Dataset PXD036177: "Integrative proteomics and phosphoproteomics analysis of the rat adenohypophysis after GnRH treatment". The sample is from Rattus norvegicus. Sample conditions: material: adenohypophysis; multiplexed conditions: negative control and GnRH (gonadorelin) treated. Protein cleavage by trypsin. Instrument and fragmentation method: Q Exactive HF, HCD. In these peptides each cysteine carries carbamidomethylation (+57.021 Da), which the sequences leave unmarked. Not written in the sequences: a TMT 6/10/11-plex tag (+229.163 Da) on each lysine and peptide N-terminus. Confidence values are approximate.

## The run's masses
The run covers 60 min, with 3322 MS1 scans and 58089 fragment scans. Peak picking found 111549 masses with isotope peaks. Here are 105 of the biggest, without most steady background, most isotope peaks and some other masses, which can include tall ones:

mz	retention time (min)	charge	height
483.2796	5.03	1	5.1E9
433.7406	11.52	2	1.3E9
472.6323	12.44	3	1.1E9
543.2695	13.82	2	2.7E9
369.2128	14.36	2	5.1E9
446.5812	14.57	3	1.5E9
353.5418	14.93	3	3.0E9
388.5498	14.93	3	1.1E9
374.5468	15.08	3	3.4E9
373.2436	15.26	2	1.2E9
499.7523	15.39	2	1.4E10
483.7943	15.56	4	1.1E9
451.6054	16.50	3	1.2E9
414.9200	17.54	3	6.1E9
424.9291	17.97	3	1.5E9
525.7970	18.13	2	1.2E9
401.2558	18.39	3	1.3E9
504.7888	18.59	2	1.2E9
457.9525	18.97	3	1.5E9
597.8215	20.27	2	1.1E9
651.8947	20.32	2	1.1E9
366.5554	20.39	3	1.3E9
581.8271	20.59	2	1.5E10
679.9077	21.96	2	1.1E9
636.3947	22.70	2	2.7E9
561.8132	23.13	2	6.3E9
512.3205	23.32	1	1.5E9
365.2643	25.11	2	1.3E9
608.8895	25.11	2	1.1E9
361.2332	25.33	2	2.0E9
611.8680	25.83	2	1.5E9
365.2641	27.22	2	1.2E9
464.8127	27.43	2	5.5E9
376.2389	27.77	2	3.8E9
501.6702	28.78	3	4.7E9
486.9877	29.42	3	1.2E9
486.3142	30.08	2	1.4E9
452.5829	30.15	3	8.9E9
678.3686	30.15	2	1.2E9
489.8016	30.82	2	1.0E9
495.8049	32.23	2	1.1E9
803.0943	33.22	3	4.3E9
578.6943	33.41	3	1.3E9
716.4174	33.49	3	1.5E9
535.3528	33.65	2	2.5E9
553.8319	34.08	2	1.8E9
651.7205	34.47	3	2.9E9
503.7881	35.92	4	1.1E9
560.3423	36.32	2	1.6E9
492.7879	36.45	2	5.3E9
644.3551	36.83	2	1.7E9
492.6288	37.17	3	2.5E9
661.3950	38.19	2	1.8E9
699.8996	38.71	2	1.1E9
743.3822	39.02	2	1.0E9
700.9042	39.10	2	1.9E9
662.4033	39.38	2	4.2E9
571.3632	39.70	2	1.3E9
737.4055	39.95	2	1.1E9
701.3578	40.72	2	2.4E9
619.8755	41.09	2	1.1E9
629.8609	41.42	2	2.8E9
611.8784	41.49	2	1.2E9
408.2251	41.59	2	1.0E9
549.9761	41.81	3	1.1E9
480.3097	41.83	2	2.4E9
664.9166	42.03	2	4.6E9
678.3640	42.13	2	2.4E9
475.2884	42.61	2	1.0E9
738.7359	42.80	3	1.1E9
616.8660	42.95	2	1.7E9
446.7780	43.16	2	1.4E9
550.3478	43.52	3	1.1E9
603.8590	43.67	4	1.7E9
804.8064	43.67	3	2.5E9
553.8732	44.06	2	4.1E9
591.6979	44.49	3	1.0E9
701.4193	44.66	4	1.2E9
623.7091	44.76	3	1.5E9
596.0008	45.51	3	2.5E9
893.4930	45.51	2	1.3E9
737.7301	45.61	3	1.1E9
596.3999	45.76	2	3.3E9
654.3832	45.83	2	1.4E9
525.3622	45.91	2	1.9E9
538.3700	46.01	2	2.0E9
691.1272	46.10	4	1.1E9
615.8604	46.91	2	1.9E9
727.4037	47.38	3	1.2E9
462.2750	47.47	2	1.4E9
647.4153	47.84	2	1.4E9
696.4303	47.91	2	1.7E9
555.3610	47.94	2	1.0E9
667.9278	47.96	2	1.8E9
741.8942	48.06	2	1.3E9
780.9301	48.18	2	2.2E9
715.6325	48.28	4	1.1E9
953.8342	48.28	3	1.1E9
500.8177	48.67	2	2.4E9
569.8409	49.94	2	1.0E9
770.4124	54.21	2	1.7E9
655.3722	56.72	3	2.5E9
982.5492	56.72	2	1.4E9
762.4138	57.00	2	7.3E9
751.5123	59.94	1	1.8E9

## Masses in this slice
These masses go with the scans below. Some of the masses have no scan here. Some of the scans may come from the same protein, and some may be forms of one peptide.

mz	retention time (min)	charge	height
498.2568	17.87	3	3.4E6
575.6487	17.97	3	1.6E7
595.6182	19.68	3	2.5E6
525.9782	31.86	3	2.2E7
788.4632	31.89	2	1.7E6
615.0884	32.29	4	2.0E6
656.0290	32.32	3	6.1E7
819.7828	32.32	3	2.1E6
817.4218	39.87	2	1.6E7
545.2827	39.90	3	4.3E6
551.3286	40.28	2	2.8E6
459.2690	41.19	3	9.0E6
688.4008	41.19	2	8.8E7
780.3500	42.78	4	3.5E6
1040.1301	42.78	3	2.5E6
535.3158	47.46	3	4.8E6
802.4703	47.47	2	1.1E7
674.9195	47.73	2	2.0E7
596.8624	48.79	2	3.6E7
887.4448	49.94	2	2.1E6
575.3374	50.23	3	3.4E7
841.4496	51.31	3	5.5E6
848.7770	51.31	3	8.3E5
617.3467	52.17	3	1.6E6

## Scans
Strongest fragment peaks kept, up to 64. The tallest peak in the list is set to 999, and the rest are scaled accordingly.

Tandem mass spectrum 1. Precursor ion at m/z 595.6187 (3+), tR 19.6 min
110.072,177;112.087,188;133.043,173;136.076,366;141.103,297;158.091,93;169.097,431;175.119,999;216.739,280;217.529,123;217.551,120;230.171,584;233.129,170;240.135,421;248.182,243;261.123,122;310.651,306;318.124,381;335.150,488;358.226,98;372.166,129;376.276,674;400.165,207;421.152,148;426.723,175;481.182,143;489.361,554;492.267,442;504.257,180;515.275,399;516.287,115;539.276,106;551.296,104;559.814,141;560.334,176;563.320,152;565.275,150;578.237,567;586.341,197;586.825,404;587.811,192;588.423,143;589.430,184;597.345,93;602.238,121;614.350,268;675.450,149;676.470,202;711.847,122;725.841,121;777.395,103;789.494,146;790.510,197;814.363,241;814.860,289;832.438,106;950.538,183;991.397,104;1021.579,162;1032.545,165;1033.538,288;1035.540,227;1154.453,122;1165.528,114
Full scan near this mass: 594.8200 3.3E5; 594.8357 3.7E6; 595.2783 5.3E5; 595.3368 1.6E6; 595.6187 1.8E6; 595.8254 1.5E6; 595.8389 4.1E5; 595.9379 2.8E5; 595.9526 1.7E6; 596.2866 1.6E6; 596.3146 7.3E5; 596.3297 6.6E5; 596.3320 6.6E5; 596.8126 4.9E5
Peak identities:
| m/z | ion |
|---|---|
| 175.12 | y1 |
| 230.17 | cleaved tag |
| 335.15 | y2 |
| 515.28 | b3 |
| 318.12 | y2-NH3 |
| 136.08 | Imm-Y |
| 310.65 | y4++ |
| 614.35 | b4 |
| 112.09 | Imm-R-NH3 |
| 133.04 | Imm-C(cam) |
| 1154.45 | y8-NH3 |
| 725.84 | b10++ |
| 1165.53 | b8 |
| 991.40 | y7-NH3 |
| 777.40 | b5 |
| 158.09 | y1-NH3 |
Top candidate: GNNVYCLDRECR
Confidence in the match: 0.99
From: Coatomer subunit alpha (Copa, G3V6T1)

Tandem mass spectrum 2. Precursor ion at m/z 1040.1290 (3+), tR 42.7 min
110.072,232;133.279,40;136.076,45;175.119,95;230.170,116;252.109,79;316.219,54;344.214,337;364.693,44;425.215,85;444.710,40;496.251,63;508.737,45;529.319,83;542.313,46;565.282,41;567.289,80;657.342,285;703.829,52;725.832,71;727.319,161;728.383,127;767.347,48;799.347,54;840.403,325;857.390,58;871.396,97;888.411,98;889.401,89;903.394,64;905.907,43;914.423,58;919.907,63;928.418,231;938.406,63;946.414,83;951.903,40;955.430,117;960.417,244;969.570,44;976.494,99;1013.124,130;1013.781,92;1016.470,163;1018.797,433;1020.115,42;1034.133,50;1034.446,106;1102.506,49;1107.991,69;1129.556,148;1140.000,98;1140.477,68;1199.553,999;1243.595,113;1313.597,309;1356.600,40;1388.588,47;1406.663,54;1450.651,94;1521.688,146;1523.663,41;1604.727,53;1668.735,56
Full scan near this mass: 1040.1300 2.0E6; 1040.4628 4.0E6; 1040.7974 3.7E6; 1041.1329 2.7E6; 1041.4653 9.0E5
Peak identities:
| m/z | ion |
|---|---|
| 1199.55 | y10 |
| 1018.80 | prec-CH4SO+++ |
| 344.21 | b1 |
| 840.40 | y7 |
| 1313.60 | y11 |
| 657.34 | b4 |
| 960.42 | b14++ |
| 110.07 | Imm-H |
| 1016.47 | b7 |
| 727.32 | y6 |
| 1129.56 | b8 |
| 1521.69 | b11 |
| 728.38 | b5 |
| 955.43 | y8 |
| 230.17 | cleaved tag |
| 1243.60 | b9 |
| 1034.45 | prec-NH3+++ |
| 1140.00 | b17++ |
| 888.41 | b6 |
| 175.12 | y1 |
| 1450.65 | y12 |
| 425.22 | y3 |
| 567.29 | y5 |
| 252.11 | internal-HN |
| 725.83 | y12++ |
| 903.39 | b13++ |
| 496.25 | y4 |
| 1668.74 | b12 |
| 799.35 | y13++ |
| 1406.66 | b10 |
| 316.22 | a1 |
| 1604.73 | b12-CH4SO |
| 1034.13 | prec-H2O+++ |
| 1102.51 | y9 |
| 767.35 | y13-CH4SO++ |
| 542.31 | b3 |
| 136.08 | Imm-Y |
| 951.90 | b14-NH3++ |
Top candidate: NPTDACQLNYDM(ox)HNPFDICAASYR
Confidence in the match: 0.99
From: Coatomer subunit alpha (Copa, G3V6T1)

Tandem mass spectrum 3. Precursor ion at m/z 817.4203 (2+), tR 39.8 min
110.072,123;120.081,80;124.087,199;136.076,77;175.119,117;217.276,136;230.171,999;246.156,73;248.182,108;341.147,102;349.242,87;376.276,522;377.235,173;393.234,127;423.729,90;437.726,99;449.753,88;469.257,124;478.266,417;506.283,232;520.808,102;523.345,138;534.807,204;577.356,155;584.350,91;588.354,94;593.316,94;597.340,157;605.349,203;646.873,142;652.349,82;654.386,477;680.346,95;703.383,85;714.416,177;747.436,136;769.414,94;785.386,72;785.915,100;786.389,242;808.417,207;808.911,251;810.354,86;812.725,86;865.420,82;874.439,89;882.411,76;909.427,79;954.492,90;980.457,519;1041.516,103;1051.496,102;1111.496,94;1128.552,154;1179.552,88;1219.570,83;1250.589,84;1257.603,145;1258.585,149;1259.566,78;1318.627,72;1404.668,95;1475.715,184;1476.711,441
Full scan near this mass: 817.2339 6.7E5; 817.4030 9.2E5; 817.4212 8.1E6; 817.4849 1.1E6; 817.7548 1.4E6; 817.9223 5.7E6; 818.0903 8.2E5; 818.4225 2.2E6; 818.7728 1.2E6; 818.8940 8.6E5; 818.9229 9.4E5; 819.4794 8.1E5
Peak identities:
| m/z | ion |
|---|---|
| 230.17 | cleaved tag |
| 376.28 | y1 |
| 980.46 | b7 |
| 654.39 | y3 |
| 808.91 | prec-NH3++ |
| 506.28 | b2 |
| 808.42 | prec-H2O++ |
| 377.24 | b1 |
| 1128.55 | y8 |
| 1257.60 | y9 |
| 523.35 | y2 |
| 1041.52 | y7 |
| 680.35 | b4 |
| 1111.50 | b8 |
| 769.41 | y4 |
| 593.32 | b3 |
| 954.49 | y6 |
| 349.24 | a1 |
| 652.35 | a4 |
| 865.42 | b6 |
| 120.08 | Imm-F |
Top candidate: FESSGQDMFK
Confidence in the match: 0.99
From: Thyroid hormone receptor interactor 11 (Trip11, D4ABD7)

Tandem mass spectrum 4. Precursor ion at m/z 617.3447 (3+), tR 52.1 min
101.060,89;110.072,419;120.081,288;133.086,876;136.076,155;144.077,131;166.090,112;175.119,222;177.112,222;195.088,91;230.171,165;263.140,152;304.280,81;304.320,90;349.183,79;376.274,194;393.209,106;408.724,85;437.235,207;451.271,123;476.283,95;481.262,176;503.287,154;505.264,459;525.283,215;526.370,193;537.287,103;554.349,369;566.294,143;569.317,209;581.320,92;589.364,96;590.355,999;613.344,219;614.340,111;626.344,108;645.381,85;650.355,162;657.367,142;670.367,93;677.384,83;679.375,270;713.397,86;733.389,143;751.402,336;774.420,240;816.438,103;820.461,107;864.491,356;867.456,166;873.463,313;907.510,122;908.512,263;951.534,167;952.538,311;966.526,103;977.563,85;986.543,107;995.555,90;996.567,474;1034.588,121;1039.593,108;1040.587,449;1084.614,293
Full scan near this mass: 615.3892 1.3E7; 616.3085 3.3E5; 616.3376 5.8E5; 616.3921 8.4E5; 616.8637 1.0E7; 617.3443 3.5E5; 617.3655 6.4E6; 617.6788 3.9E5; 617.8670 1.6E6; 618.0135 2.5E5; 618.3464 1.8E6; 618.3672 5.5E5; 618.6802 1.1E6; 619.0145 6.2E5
Peak identities:
| m/z | ion |
|---|---|
| 505.26 | internal-LDYI |
| 110.07 | Imm-H |
| 864.49 | b5 |
| 751.40 | b4 |
| 873.46 | y7 |
| 120.08 | Imm-F |
| 679.38 | y5 |
| 175.12 | y1 |
| 437.24 | y7++ |
| 230.17 | cleaved tag |
| 650.36 | b3 |
| 136.08 | Imm-Y |
| 503.29 | b2 |
| 566.29 | y4 |
| 733.39 | b4-H2O |
| 451.27 | y3 |
| 1034.59 | b7 |
| 986.54 | y8 |
| 816.44 | y6 |
| 408.72 | y6++ |
| 977.56 | b6 |
Top candidate: CLFTLLGHLDYIR
Confidence in the match: 0.99
From: Coatomer subunit alpha (Copa, G3V6T1)

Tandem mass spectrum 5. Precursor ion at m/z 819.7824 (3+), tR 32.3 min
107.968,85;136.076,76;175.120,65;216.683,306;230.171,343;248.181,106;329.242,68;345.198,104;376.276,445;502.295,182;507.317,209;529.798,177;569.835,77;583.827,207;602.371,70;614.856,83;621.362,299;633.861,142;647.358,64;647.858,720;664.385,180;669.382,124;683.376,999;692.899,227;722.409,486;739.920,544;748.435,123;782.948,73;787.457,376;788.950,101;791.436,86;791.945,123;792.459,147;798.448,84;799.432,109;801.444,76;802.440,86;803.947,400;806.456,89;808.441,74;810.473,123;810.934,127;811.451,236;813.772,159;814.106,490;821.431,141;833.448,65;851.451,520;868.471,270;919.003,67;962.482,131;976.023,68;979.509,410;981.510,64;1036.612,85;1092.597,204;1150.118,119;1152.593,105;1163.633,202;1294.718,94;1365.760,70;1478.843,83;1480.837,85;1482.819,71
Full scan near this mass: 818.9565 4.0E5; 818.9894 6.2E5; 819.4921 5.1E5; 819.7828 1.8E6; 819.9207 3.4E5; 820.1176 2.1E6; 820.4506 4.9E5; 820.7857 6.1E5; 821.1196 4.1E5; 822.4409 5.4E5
Peak identities:
| m/z | ion |
|---|---|
| 683.38 | b8++ |
| 647.86 | b7++ |
| 739.92 | b9++ |
| 851.45 | y5 |
| 814.11 | prec-NH3+++ |
| 722.41 | y4 |
| 376.28 | y1 |
| 979.51 | y6 |
| 803.95 | b10++ |
| 230.17 | cleaved tag |
| 621.36 | y3 |
| 868.47 | b11++ |
| 507.32 | y2 |
| 583.83 | b6++ |
| 1092.60 | y7 |
| 1163.63 | y8 |
| 502.30 | b5++ |
| 813.77 | prec-H2O+++ |
| 962.48 | y6-NH3 |
| 1294.72 | b7 |
| 1478.84 | b9 |
| 136.08 | Imm-Y |
| 1365.76 | b8 |
| 976.02 | b13++ |
| 919.00 | b12++ |
| 833.45 | y5-H2O |
Top candidate: GKETEYQALQETNMK
Confidence in the match: 0.99
From: Thyroid hormone receptor interactor 11 (Trip11, D4ABD7)

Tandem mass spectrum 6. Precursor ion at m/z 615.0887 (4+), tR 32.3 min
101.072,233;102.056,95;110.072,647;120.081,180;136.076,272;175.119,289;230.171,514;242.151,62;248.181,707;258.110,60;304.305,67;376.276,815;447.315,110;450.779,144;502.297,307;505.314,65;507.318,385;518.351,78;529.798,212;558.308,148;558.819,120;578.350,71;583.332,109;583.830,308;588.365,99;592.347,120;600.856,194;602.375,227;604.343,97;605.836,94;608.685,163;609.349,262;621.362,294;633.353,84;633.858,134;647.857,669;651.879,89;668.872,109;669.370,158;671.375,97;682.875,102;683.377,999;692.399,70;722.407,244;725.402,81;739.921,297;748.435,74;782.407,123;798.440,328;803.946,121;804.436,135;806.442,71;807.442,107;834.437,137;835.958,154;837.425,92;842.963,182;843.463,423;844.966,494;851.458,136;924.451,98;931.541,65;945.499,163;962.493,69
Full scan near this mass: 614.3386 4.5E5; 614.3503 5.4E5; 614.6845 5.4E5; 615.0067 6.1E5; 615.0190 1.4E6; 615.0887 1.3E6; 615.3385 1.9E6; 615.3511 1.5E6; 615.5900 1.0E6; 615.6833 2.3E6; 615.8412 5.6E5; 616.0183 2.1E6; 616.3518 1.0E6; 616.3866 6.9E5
The same neutral mass as scan 5, in a different charge state and at about the same time. Shared peaks include that scan's b8++, b9++, b10++, y1, y2, y3, y4 and y5.
Peak identities:
| m/z | ion |
|---|---|
| 683.38 | b8++ |
| 376.28 | y1 |
| 647.86 | b7++ |
| 230.17 | cleaved tag |
| 507.32 | y2 |
| 583.83 | b6++ |
| 502.30 | b5++ |
| 739.92 | b9++ |
| 621.36 | y3 |
| 136.08 | Imm-Y |
| 722.41 | y4 |
| 101.07 | Imm-Q |
| 851.46 | y5 |
| 803.95 | b10++ |
| 102.06 | Imm-E |
| 962.49 | y6-NH3 |
Top candidate: GKETEYQALQETNMK
Confidence in the match: 0.99
From: Thyroid hormone receptor interactor 11 (Trip11, D4ABD7)

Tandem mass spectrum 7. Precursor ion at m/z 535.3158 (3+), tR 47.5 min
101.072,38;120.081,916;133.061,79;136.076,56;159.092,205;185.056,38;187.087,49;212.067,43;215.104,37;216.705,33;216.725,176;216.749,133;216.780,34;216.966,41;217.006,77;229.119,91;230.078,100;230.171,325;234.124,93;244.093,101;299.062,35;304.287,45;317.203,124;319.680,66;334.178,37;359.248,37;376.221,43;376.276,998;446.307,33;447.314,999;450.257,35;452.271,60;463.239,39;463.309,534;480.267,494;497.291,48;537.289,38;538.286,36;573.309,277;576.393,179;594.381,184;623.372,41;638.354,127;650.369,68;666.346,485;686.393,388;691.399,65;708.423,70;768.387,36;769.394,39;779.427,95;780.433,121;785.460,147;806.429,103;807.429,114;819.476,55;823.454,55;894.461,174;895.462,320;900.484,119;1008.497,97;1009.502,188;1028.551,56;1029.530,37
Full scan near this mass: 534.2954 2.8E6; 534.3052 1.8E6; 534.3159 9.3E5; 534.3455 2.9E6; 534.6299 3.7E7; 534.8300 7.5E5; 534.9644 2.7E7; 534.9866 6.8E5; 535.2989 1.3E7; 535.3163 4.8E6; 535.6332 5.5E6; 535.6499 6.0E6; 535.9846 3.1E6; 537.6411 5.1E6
Peak identities:
| m/z | ion |
|---|---|
| 376.28 | y1 |
| 463.31 | y2 |
| 686.39 | b4 |
| 230.17 | cleaved tag |
| 573.31 | b3 |
| 576.39 | y3 |
| 785.46 | b5 |
| 638.35 | y9++ |
| 900.48 | b6 |
| 1028.55 | b7 |
| 819.48 | y5 |
| 101.07 | Imm-Q |
| 359.25 | y1-NH3 |
Top candidate: VEDLVDQLSK
Confidence in the match: 0.99
From: Thyroid hormone receptor interactor 11 (Trip11, D4ABD7)

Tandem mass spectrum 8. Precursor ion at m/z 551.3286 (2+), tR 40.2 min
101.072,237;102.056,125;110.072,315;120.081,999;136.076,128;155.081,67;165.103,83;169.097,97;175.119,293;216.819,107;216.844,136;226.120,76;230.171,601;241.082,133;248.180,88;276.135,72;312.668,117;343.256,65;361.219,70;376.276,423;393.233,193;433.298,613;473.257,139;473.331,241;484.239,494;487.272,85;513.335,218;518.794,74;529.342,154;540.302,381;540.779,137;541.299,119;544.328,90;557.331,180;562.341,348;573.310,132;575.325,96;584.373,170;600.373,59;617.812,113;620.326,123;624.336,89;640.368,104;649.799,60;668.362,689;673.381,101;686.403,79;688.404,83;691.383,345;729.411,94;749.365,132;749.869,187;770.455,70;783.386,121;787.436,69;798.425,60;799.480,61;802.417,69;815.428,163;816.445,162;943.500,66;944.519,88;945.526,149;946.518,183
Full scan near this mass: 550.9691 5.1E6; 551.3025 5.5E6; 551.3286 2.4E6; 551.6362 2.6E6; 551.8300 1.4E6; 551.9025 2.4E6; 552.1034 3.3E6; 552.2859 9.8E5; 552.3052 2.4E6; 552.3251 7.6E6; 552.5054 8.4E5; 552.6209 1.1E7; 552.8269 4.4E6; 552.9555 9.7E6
Peak identities:
| m/z | ion |
|---|---|
| 230.17 | cleaved tag |
| 175.12 | y1 |
| 101.07 | Imm-Q |
| 529.34 | y4 |
| 573.31 | b3 |
| 343.26 | b1 |
| 799.48 | b5 |
Top candidate: LN(deam)DLIQR
Confidence in the match: 0.70
From: Coatomer subunit alpha (Copa, G3V6T1), if the peptide is right

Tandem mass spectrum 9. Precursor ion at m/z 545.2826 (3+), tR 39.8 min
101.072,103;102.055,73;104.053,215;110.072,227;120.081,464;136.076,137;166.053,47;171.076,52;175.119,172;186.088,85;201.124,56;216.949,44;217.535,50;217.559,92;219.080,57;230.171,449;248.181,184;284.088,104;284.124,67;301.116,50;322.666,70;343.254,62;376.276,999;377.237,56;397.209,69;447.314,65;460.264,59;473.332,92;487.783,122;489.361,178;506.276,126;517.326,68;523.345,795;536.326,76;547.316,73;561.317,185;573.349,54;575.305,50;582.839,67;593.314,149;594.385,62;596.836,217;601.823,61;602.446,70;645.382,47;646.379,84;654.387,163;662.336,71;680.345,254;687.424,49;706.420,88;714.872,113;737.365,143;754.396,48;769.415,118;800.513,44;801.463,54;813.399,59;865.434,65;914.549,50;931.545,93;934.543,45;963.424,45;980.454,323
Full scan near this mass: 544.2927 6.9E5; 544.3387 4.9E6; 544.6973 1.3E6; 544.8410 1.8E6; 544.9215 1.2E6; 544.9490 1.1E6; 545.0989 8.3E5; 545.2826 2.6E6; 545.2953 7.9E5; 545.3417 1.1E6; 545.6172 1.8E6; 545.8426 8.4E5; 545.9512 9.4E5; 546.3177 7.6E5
Same neutral mass as scan 3, in a different charge state and at about the same time. The peaks in common include scan 3's b3, b4, b6, b7, y1, y2, y3 and y4.
Peak identities:
| m/z | ion |
|---|---|
| 376.28 | y1 |
| 523.35 | y2 |
| 120.08 | Imm-F |
| 230.17 | cleaved tag |
| 980.45 | b7 |
| 680.35 | b4 |
| 104.05 | Imm-M |
| 654.39 | y3 |
| 593.31 | b3 |
| 737.37 | b5 |
| 506.28 | b2 |
| 769.42 | y4 |
| 101.07 | Imm-Q |
| 186.09 | internal-GQ |
| 102.06 | Imm-E |
| 662.34 | b4-H2O |
| 865.43 | b6 |
| 377.24 | b1 |
| 575.31 | b3-H2O |
| 301.12 | internal-GQD |
| 963.42 | b7-NH3 |
Top candidate: FESSGQDMFK
Confidence in the match: 0.99
From: Thyroid hormone receptor interactor 11 (Trip11, D4ABD7)

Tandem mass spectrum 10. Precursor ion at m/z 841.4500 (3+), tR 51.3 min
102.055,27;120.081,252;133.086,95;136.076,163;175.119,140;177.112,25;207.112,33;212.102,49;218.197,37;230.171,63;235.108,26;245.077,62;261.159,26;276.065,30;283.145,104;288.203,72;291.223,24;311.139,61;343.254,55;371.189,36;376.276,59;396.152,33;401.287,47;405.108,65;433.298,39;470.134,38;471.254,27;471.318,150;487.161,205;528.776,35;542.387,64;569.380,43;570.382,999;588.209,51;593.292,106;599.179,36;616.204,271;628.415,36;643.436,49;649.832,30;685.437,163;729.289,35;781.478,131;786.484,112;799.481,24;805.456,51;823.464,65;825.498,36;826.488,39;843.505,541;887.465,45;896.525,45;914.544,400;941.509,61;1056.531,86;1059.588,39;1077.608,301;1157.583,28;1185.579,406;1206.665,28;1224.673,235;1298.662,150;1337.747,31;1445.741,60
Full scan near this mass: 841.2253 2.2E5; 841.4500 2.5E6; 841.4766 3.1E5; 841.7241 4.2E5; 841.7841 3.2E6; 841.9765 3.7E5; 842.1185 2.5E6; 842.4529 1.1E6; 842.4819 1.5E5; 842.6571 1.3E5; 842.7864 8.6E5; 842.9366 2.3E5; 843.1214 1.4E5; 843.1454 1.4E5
Peak identities:
| m/z | ion |
|---|---|
| 570.38 | b3 |
| 843.51 | y8 |
| 1185.58 | b8 |
| 914.54 | y9 |
| 1077.61 | y10 |
| 616.20 | internal-PNCDE |
| 120.08 | Imm-F |
| 1224.67 | y11 |
| 487.16 | internal-PNCD |
| 685.44 | y6 |
| 136.08 | Imm-Y |
| 471.32 | b2 |
| 1298.66 | b9 |
| 175.12 | y1 |
| 781.48 | b5 |
| 786.48 | y7 |
| 283.15 | internal-FY-CO |
| 1056.53 | b7 |
| 288.20 | y2 |
| 405.11 | internal-CDE |
| 542.39 | a3 |
| 230.17 | cleaved tag |
| 245.08 | internal-DE |
| 941.51 | b6 |
| 311.14 | internal-FY |
| 1445.74 | b10 |
| 343.25 | b1 |
| 212.10 | internal-PN |
| 401.29 | y3 |
| 896.53 | y9-H2O |
| 1059.59 | y10-H2O |
| 628.42 | y5 |
| 825.50 | y8-H2O |
| 729.29 | internal-PNCDEI |
| 207.11 | internal-YA-CO |
| 1337.75 | y12 |
| 276.07 | internal-CD |
| 1157.58 | a8 |
| 1206.67 | y11-H2O |
| 102.06 | Imm-E |
| 261.16 | internal-IF |
| 235.11 | internal-YA |
Top candidate: IQVPNCDEIFYAGTGNLLLR
Confidence in the match: 0.99
From: Coatomer subunit alpha (Copa, G3V6T1)

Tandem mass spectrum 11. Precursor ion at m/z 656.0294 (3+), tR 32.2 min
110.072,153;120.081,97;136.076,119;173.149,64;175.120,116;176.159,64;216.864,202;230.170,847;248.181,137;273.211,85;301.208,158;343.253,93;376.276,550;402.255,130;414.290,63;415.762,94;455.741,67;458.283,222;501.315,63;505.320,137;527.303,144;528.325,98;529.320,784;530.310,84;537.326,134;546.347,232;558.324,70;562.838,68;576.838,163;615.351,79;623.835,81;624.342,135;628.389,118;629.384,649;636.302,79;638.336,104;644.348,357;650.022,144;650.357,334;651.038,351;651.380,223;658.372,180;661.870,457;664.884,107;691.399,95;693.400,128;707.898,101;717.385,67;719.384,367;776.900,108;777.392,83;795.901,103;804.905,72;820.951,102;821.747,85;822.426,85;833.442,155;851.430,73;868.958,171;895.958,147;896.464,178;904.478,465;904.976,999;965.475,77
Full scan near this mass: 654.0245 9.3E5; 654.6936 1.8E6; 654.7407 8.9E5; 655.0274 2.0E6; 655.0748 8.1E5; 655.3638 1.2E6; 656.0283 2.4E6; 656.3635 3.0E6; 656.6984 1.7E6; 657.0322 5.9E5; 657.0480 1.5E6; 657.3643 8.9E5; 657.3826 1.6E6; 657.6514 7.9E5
Peak identities:
| m/z | ion |
|---|---|
| 230.17 | cleaved tag |
| 529.32 | b3 |
| 376.28 | y1 |
| 661.87 | y6++ |
| 719.38 | y7++ |
| 644.35 | b4 |
| 650.36 | prec-NH3+++ |
| 301.21 | b1 |
| 833.44 | y9++ |
| 650.02 | prec-H2O+++ |
| 505.32 | y2 |
| 776.90 | y8++ |
| 638.34 | b7++ |
| 795.90 | b9++ |
| 691.40 | y3 |
| 273.21 | a1 |
| 965.48 | y5 |
| 851.43 | y4 |
| 558.32 | b6++ |
| 414.29 | b2 |
Top candidate: ALDDKNCWEK
Confidence in the match: 0.99
From: Coatomer subunit alpha (Copa, G3V6T1)

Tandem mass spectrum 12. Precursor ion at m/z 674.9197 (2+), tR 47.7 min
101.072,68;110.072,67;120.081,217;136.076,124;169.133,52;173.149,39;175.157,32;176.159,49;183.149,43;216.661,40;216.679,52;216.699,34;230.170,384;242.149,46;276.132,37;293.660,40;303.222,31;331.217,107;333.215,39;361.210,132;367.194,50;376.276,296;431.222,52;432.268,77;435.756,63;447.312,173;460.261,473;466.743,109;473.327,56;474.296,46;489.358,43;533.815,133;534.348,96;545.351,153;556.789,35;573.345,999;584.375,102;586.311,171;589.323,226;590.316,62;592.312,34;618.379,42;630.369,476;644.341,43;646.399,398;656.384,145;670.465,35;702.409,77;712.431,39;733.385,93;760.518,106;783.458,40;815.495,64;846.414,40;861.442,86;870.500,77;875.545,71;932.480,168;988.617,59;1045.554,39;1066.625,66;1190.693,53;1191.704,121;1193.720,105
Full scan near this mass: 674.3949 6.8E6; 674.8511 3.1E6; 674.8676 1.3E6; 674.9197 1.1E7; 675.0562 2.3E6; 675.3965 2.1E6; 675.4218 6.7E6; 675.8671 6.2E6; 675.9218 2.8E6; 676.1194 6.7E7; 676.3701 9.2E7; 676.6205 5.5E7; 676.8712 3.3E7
Peak identities:
| m/z | ion |
|---|---|
| 230.17 | cleaved tag |
| 376.28 | y1 |
| 589.32 | b3 |
| 447.31 | y2 |
| 361.21 | b1 |
| 760.52 | y5 |
| 534.35 | y3 |
| 702.41 | b4 |
| 875.55 | y6 |
| 815.50 | b5 |
| 988.62 | y7 |
| 474.30 | b2 |
| 333.22 | a1 |
Top candidate: MIDILSAK
Confidence in the match: 0.99
From: Thyroid hormone receptor interactor 11 (Trip11, D4ABD7)

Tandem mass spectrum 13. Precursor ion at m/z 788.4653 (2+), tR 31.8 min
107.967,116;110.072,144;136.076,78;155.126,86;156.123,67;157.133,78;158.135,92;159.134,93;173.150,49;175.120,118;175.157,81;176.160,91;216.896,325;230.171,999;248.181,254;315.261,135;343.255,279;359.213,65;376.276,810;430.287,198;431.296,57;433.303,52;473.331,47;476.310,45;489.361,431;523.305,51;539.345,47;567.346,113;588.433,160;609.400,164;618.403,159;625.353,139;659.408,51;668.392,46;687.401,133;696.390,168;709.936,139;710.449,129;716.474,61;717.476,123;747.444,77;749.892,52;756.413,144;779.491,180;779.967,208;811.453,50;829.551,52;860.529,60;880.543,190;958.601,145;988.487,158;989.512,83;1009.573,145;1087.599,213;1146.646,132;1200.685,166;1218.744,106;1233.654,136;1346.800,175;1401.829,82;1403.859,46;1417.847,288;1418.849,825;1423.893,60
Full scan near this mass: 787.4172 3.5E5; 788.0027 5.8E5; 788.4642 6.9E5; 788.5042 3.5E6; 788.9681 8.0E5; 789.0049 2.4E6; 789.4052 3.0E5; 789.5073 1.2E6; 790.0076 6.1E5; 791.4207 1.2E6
Peak identities:
| m/z | ion |
|---|---|
| 230.17 | cleaved tag |
| 376.28 | y1 |
| 489.36 | y2 |
| 343.26 | b1 |
| 430.29 | b2 |
| 880.54 | y5 |
| 696.39 | b4 |
| 588.43 | y3 |
| 988.49 | b6 |
| 1009.57 | y6 |
| 110.07 | Imm-H |
| 1233.65 | y8 |
| 315.26 | a1 |
| 1146.65 | y7 |
| 717.48 | y4 |
| 567.35 | b3 |
| 136.08 | Imm-Y |
| 539.35 | a3 |
| 668.39 | a4 |
Top candidate: LSHEYEVIK
Confidence in the match: 0.99
From: Thyroid hormone receptor interactor 11 (Trip11, D4ABD7)

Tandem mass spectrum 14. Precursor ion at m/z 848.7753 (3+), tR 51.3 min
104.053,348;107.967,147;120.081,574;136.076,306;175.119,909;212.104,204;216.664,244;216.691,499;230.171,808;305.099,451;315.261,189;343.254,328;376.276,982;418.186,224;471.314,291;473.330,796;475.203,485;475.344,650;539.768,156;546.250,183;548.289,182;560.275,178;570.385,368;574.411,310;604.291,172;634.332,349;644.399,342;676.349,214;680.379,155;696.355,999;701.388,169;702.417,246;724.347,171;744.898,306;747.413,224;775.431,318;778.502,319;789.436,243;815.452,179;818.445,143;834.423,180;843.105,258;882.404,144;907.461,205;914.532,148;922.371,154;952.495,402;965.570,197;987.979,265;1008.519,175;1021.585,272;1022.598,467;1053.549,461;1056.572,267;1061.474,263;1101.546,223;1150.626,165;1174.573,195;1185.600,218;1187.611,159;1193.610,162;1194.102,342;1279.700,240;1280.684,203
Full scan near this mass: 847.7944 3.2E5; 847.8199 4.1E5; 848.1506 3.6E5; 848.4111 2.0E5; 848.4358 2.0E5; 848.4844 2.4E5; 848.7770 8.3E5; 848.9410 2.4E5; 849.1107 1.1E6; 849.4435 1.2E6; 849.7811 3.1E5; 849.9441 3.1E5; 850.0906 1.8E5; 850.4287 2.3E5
Peak identities: no ion series assigned
Top candidate: no reliable match

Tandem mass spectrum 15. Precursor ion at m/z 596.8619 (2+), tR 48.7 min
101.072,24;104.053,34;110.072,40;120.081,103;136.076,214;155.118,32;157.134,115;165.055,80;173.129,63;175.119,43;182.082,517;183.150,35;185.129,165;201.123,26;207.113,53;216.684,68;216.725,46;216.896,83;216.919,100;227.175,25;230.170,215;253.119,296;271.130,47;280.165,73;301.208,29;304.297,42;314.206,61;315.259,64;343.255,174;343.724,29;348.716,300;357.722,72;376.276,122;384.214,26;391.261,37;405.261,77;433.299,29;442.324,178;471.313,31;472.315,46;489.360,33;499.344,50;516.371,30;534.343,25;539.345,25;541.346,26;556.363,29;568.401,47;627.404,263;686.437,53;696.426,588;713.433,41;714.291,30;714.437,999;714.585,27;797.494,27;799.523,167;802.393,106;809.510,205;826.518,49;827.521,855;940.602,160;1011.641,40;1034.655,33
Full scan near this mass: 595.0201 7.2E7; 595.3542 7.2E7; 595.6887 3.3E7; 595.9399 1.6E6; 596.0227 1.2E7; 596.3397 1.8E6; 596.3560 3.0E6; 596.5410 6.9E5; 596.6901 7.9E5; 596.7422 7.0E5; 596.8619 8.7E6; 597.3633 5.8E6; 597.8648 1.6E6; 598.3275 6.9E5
Peak identities:
| m/z | ion |
|---|---|
| 714.44 | b5 |
| 827.52 | b6 |
| 696.43 | b5-H2O |
| 182.08 | y1 |
| 253.12 | y2 |
| 627.40 | b4 |
| 230.17 | cleaved tag |
| 136.08 | Imm-Y |
| 809.51 | b6-H2O |
| 442.32 | b2 |
| 343.26 | b1 |
| 799.52 | a6 |
| 185.13 | internal-IA |
| 940.60 | b7 |
| 157.13 | internal-IA-CO |
| 315.26 | a1 |
| 173.13 | internal-SI-CO |
| 314.21 | internal-SII |
| 686.44 | a5 |
| 499.34 | b3 |
| 1011.64 | b8 |
| 201.12 | internal-SI |
| 227.18 | internal-II |
| 101.07 | Imm-Q |
Top candidate: LVGQSIIAY
Confidence in the match: 0.99
From: Coatomer subunit alpha (Copa, G3V6T1)

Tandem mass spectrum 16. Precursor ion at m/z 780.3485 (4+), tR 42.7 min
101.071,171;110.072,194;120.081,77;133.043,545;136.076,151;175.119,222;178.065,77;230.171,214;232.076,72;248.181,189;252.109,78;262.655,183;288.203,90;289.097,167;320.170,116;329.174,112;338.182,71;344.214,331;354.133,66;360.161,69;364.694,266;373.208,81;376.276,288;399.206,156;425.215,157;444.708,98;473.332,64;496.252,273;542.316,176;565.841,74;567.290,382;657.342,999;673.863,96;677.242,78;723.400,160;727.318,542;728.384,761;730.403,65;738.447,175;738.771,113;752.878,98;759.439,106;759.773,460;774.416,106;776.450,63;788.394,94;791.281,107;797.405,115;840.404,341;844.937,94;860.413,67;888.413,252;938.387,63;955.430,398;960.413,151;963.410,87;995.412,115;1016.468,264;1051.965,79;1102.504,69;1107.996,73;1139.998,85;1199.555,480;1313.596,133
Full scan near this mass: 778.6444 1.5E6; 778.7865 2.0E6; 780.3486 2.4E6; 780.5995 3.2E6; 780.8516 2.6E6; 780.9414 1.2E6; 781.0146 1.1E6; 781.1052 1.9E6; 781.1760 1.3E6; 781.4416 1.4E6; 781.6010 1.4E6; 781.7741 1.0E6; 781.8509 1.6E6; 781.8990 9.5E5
The same neutral mass as scan 2, in a different charge state and at about the same time. Recurring here: that scan's y4, y5, y6, y7, y8, y9, y10 and y11.
Peak identities:
| m/z | ion |
|---|---|
| 657.34 | b4 |
| 728.38 | b5 |
| 133.04 | Imm-C(cam) |
| 727.32 | y6 |
| 1199.56 | y10 |
| 955.43 | y8 |
| 567.29 | y5 |
| 840.40 | y7 |
| 344.21 | b1 |
| 496.25 | y4 |
| 1016.47 | b7 |
| 888.41 | b6 |
| 175.12 | y1 |
| 230.17 | cleaved tag |
| 110.07 | Imm-H |
| 542.32 | b3 |
| 101.07 | Imm-Q |
| 289.10 | internal-CQ |
| 425.22 | y3 |
| 960.41 | b14++ |
| 136.08 | Imm-Y |
| 1313.60 | y11 |
| 320.17 | y2-H2O |
| 995.41 | y16++ |
| 1140.00 | b17++ |
| 1051.97 | y17++ |
| 252.11 | internal-HN |
| 120.08 | Imm-F |
| 232.08 | internal-AC |
| 338.18 | y2 |
| 1102.50 | y9 |
| 860.41 | a6 |
| 938.39 | y15++ |
Top candidate: NPTDACQLNYDM(ox)HNPFDICAASYR
Confidence in the match: 0.95
From: Coatomer subunit alpha (Copa, G3V6T1)

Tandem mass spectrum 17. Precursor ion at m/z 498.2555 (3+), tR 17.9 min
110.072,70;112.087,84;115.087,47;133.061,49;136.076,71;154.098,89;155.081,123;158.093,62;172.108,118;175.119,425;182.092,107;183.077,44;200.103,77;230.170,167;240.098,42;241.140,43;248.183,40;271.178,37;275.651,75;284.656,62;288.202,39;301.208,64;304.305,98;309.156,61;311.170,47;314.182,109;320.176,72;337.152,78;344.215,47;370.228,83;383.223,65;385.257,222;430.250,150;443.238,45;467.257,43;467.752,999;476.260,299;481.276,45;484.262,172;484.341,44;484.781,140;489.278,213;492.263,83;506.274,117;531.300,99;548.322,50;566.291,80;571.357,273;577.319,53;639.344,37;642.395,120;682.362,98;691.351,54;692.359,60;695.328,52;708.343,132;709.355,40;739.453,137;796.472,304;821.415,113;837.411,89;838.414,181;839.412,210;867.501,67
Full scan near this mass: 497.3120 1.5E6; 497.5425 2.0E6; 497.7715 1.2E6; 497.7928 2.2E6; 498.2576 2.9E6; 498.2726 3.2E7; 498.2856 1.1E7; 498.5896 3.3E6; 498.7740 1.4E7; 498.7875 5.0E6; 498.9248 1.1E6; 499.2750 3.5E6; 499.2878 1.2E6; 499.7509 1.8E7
Peak identities:
| m/z | ion |
|---|---|
| 175.12 | y1 |
| 230.17 | cleaved tag |
| 506.27 | y4 |
| 112.09 | Imm-R-NH3 |
| 275.65 | b3-H2O++ |
| 320.18 | b4++ |
| 136.08 | Imm-Y |
| 110.07 | Imm-H |
| 158.09 | y1-NH3 |
| 284.66 | b3++ |
| 309.16 | y8+++ |
| 691.35 | y6 |
| 577.32 | y5 |
| 344.22 | b1 |
| 311.17 | b4-H2O++ |
| 481.28 | b2 |
| 241.14 | b2++ |
| 639.34 | b4 |
Top candidate: NHSAYNAPSFR
Confidence in the match: 0.99
From: DOP1 leucine zipper like protein B (Dop1b, A0ABK0LFK5)

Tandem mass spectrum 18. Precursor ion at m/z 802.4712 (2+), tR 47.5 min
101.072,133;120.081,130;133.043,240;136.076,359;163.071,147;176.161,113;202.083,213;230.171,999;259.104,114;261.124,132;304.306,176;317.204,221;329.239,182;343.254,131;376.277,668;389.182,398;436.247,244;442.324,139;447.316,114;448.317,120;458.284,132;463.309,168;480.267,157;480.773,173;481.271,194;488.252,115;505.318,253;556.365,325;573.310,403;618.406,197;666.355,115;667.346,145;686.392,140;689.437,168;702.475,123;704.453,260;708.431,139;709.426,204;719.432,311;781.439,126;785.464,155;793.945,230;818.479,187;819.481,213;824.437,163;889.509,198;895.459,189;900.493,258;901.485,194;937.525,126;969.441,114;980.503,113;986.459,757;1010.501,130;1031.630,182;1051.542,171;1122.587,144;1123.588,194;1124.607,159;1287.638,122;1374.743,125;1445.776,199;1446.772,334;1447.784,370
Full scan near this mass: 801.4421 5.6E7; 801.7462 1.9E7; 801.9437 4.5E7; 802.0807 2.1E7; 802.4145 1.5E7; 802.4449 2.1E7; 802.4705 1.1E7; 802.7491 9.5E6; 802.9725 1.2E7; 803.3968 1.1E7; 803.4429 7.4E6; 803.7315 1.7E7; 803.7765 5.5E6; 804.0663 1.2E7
Same neutral mass as scan 7, at another charge and at about the same time. Recurring here: that scan's b3, b4, b5, b6, y1, y2 and y5.
Peak identities:
| m/z | ion |
|---|---|
| 230.17 | cleaved tag |
| 376.28 | y1 |
| 573.31 | b3 |
| 704.45 | y4 |
| 900.49 | b6 |
| 819.48 | y5 |
| 1031.63 | y7 |
| 329.24 | b1 |
| 463.31 | y2 |
| 1124.61 | b8-NH3 |
| 785.46 | b5 |
| 686.39 | b4 |
| 101.07 | Imm-Q |
| 458.28 | b2 |
Top candidate: VEDLVDQLSK
Confidence in the match: 0.99
From: Thyroid hormone receptor interactor 11 (Trip11, D4ABD7)

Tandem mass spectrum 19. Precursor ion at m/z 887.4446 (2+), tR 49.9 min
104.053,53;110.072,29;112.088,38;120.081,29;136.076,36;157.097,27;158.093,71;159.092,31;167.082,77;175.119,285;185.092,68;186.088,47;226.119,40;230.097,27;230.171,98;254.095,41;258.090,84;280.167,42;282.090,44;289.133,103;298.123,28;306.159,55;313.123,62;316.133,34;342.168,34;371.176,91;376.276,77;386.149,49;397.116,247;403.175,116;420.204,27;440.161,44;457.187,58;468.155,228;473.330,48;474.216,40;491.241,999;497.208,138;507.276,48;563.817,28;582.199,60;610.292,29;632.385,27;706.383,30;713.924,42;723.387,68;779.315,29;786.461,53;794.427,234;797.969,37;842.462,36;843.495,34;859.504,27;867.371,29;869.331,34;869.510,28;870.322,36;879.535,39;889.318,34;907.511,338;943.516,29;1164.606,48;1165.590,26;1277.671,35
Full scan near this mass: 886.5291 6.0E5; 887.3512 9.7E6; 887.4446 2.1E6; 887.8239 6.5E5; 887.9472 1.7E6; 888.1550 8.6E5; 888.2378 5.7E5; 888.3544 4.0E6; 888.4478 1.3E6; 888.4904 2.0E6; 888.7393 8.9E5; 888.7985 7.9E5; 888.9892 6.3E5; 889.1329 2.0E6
Peak identities:
| m/z | ion |
|---|---|
| 907.51 | b6 |
| 794.43 | b5 |
| 497.21 | y4 |
| 230.17 | cleaved tag |
| 371.18 | internal-LPC |
| 723.39 | b4 |
| 313.12 | y2 |
| 104.05 | Imm-M |
| 136.08 | Imm-Y |
| 1277.67 | b9 |
| 316.13 | internal-PSM |
| 867.37 | y7 |
| 610.29 | y5 |
| 298.12 | internal-PSM-H2O |
Top candidate: TTYQALPCLPSMY
Confidence in the match: 0.99
From: Coatomer subunit alpha (Copa, G3V6T1)

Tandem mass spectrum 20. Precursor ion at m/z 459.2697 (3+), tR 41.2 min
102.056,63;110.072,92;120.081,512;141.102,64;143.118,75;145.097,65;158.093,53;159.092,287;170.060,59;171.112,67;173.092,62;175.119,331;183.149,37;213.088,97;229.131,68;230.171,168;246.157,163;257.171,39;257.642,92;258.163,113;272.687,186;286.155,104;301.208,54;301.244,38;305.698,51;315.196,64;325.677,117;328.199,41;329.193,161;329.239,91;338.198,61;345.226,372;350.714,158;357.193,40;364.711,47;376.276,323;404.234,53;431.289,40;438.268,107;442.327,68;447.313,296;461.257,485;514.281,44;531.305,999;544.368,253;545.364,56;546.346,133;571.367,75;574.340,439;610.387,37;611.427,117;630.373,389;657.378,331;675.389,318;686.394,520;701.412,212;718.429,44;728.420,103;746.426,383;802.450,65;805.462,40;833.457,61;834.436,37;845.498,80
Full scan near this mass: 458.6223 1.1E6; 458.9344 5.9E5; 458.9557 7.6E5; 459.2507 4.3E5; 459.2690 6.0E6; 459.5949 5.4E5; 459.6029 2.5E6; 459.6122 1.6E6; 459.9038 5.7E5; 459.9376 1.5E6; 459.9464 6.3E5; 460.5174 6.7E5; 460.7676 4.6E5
Peak identities:
| m/z | ion |
|---|---|
| 531.31 | y4 |
| 461.26 | b3 |
| 574.34 | b4 |
| 630.37 | y5 |
| 746.43 | b6 |
| 345.23 | y3 |
| 175.12 | y1 |
| 657.38 | b5-H2O |
| 675.39 | b5 |
| 159.09 | Imm-W |
| 701.41 | y6 |
| 230.17 | cleaved tag |
| 246.16 | y2 |
| 546.35 | a4 |
| 286.16 | internal-VW |
| 728.42 | b6-H2O |
| 257.64 | y4-NH3++ |
| 845.50 | b7 |
| 143.12 | internal-GL-CO |
| 229.13 | y2-NH3 |
| 171.11 | internal-GL |
| 145.10 | internal-TA-CO |
| 173.09 | internal-TA |
| 404.23 | b2 |
| 158.09 | y1-NH3 |
| 718.43 | a6 |
| 514.28 | y4-NH3 |
| 328.20 | y3-NH3 |
| 357.19 | internal-AVW |
Top candidate: SSGLTAVWVAR
Confidence in the match: 0.99
From: Coatomer subunit alpha (Copa, G3V6T1)
Further peaks fit a co-eluting peptide: VIEDFPAK/3 at m/z 459.61, with y1 376.28, y2 447.31, y3 544.37, b3 571.37, b4 686.39, b5 833.46

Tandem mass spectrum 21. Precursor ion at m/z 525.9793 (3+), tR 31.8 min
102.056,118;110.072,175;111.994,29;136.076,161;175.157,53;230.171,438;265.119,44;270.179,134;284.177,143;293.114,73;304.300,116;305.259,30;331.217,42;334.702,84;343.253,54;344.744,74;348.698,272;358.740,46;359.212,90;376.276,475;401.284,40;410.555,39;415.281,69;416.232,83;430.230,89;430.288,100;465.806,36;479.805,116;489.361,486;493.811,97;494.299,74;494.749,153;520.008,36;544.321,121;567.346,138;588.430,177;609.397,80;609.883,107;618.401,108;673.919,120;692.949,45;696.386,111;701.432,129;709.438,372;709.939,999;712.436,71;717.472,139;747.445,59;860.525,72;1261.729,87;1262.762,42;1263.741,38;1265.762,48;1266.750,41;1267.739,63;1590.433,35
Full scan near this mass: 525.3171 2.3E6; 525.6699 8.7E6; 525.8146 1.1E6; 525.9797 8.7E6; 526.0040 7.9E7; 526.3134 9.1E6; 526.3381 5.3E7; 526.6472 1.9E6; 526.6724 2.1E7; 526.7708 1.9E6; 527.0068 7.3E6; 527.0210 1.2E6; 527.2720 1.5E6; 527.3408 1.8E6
Same neutral mass as scan 13, at another charge and at about the same time. Recurring here: that scan's b1, b2, b3, b4, y1, y2, y3 and y4.
Peak identities:
| m/z | ion |
|---|---|
| 489.36 | y2 |
| 376.28 | y1 |
| 230.17 | cleaved tag |
| 348.70 | b4++ |
| 588.43 | y3 |
| 110.07 | Imm-H |
| 136.08 | Imm-Y |
| 494.75 | b6++ |
| 284.18 | b3++ |
| 717.47 | y4 |
| 567.35 | b3 |
| 102.06 | Imm-E |
| 696.39 | b4 |
| 430.29 | b2 |
| 430.23 | b5++ |
| 343.25 | b1 |
Top candidate: LSHEYEVIK
Confidence in the match: 0.99
From: Thyroid hormone receptor interactor 11 (Trip11, D4ABD7)

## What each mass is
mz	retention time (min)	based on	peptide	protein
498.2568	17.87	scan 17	NHSAYNAPSFR	Dop1b
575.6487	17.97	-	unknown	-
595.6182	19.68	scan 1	GNNVYCLDRECR	Copa
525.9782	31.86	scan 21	LSHEYEVIK	Trip11
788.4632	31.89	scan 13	LSHEYEVIK	Trip11
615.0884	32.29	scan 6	GKETEYQALQETNMK	Trip11
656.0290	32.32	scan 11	ALDDKNCWEK	Copa
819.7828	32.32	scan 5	GKETEYQALQETNMK	Trip11
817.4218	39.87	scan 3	FESSGQDMFK	Trip11
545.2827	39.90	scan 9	FESSGQDMFK	Trip11
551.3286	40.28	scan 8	LN(deam)DLIQR (uncertain)	Copa, if the peptide is right
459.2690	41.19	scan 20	SSGLTAVWVAR	Copa
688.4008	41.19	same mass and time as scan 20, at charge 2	SSGLTAVWVAR	Copa
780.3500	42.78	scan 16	NPTDACQLNYDM(ox)HNPFDICAASYR	Copa
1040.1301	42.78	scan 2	NPTDACQLNYDM(ox)HNPFDICAASYR	Copa
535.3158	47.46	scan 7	VEDLVDQLSK	Trip11
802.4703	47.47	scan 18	VEDLVDQLSK	Trip11
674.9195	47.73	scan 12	MIDILSAK	Trip11
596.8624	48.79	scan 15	LVGQSIIAY	Copa
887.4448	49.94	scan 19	TTYQALPCLPSMY	Copa
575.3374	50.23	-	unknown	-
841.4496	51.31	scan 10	IQVPNCDEIFYAGTGNLLLR	Copa
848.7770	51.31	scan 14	unknown	-
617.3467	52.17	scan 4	CLFTLLGHLDYIR	Copa

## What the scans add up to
- Scans 1, 2, 4, 10, 11, 15, 16, 19 and 20: 8 peptides of Coatomer subunit alpha (Copa, G3V6T1). These scans cover residues 88-100, 416-426, 451-470, 578-589, 623-631, 670-679, 971-983 and 1154-1177 of its 1227 residues. Scan 8 may belong here too.
- Scans 3, 5, 6, 7, 9, 12, 13, 18 and 21: 5 peptides of Thyroid hormone receptor interactor 11 (Trip11, D4ABD7). These scans cover residues 382-390, 519-528, 1053-1060, 1078-1087 and 1405-1419 of its 1910 residues.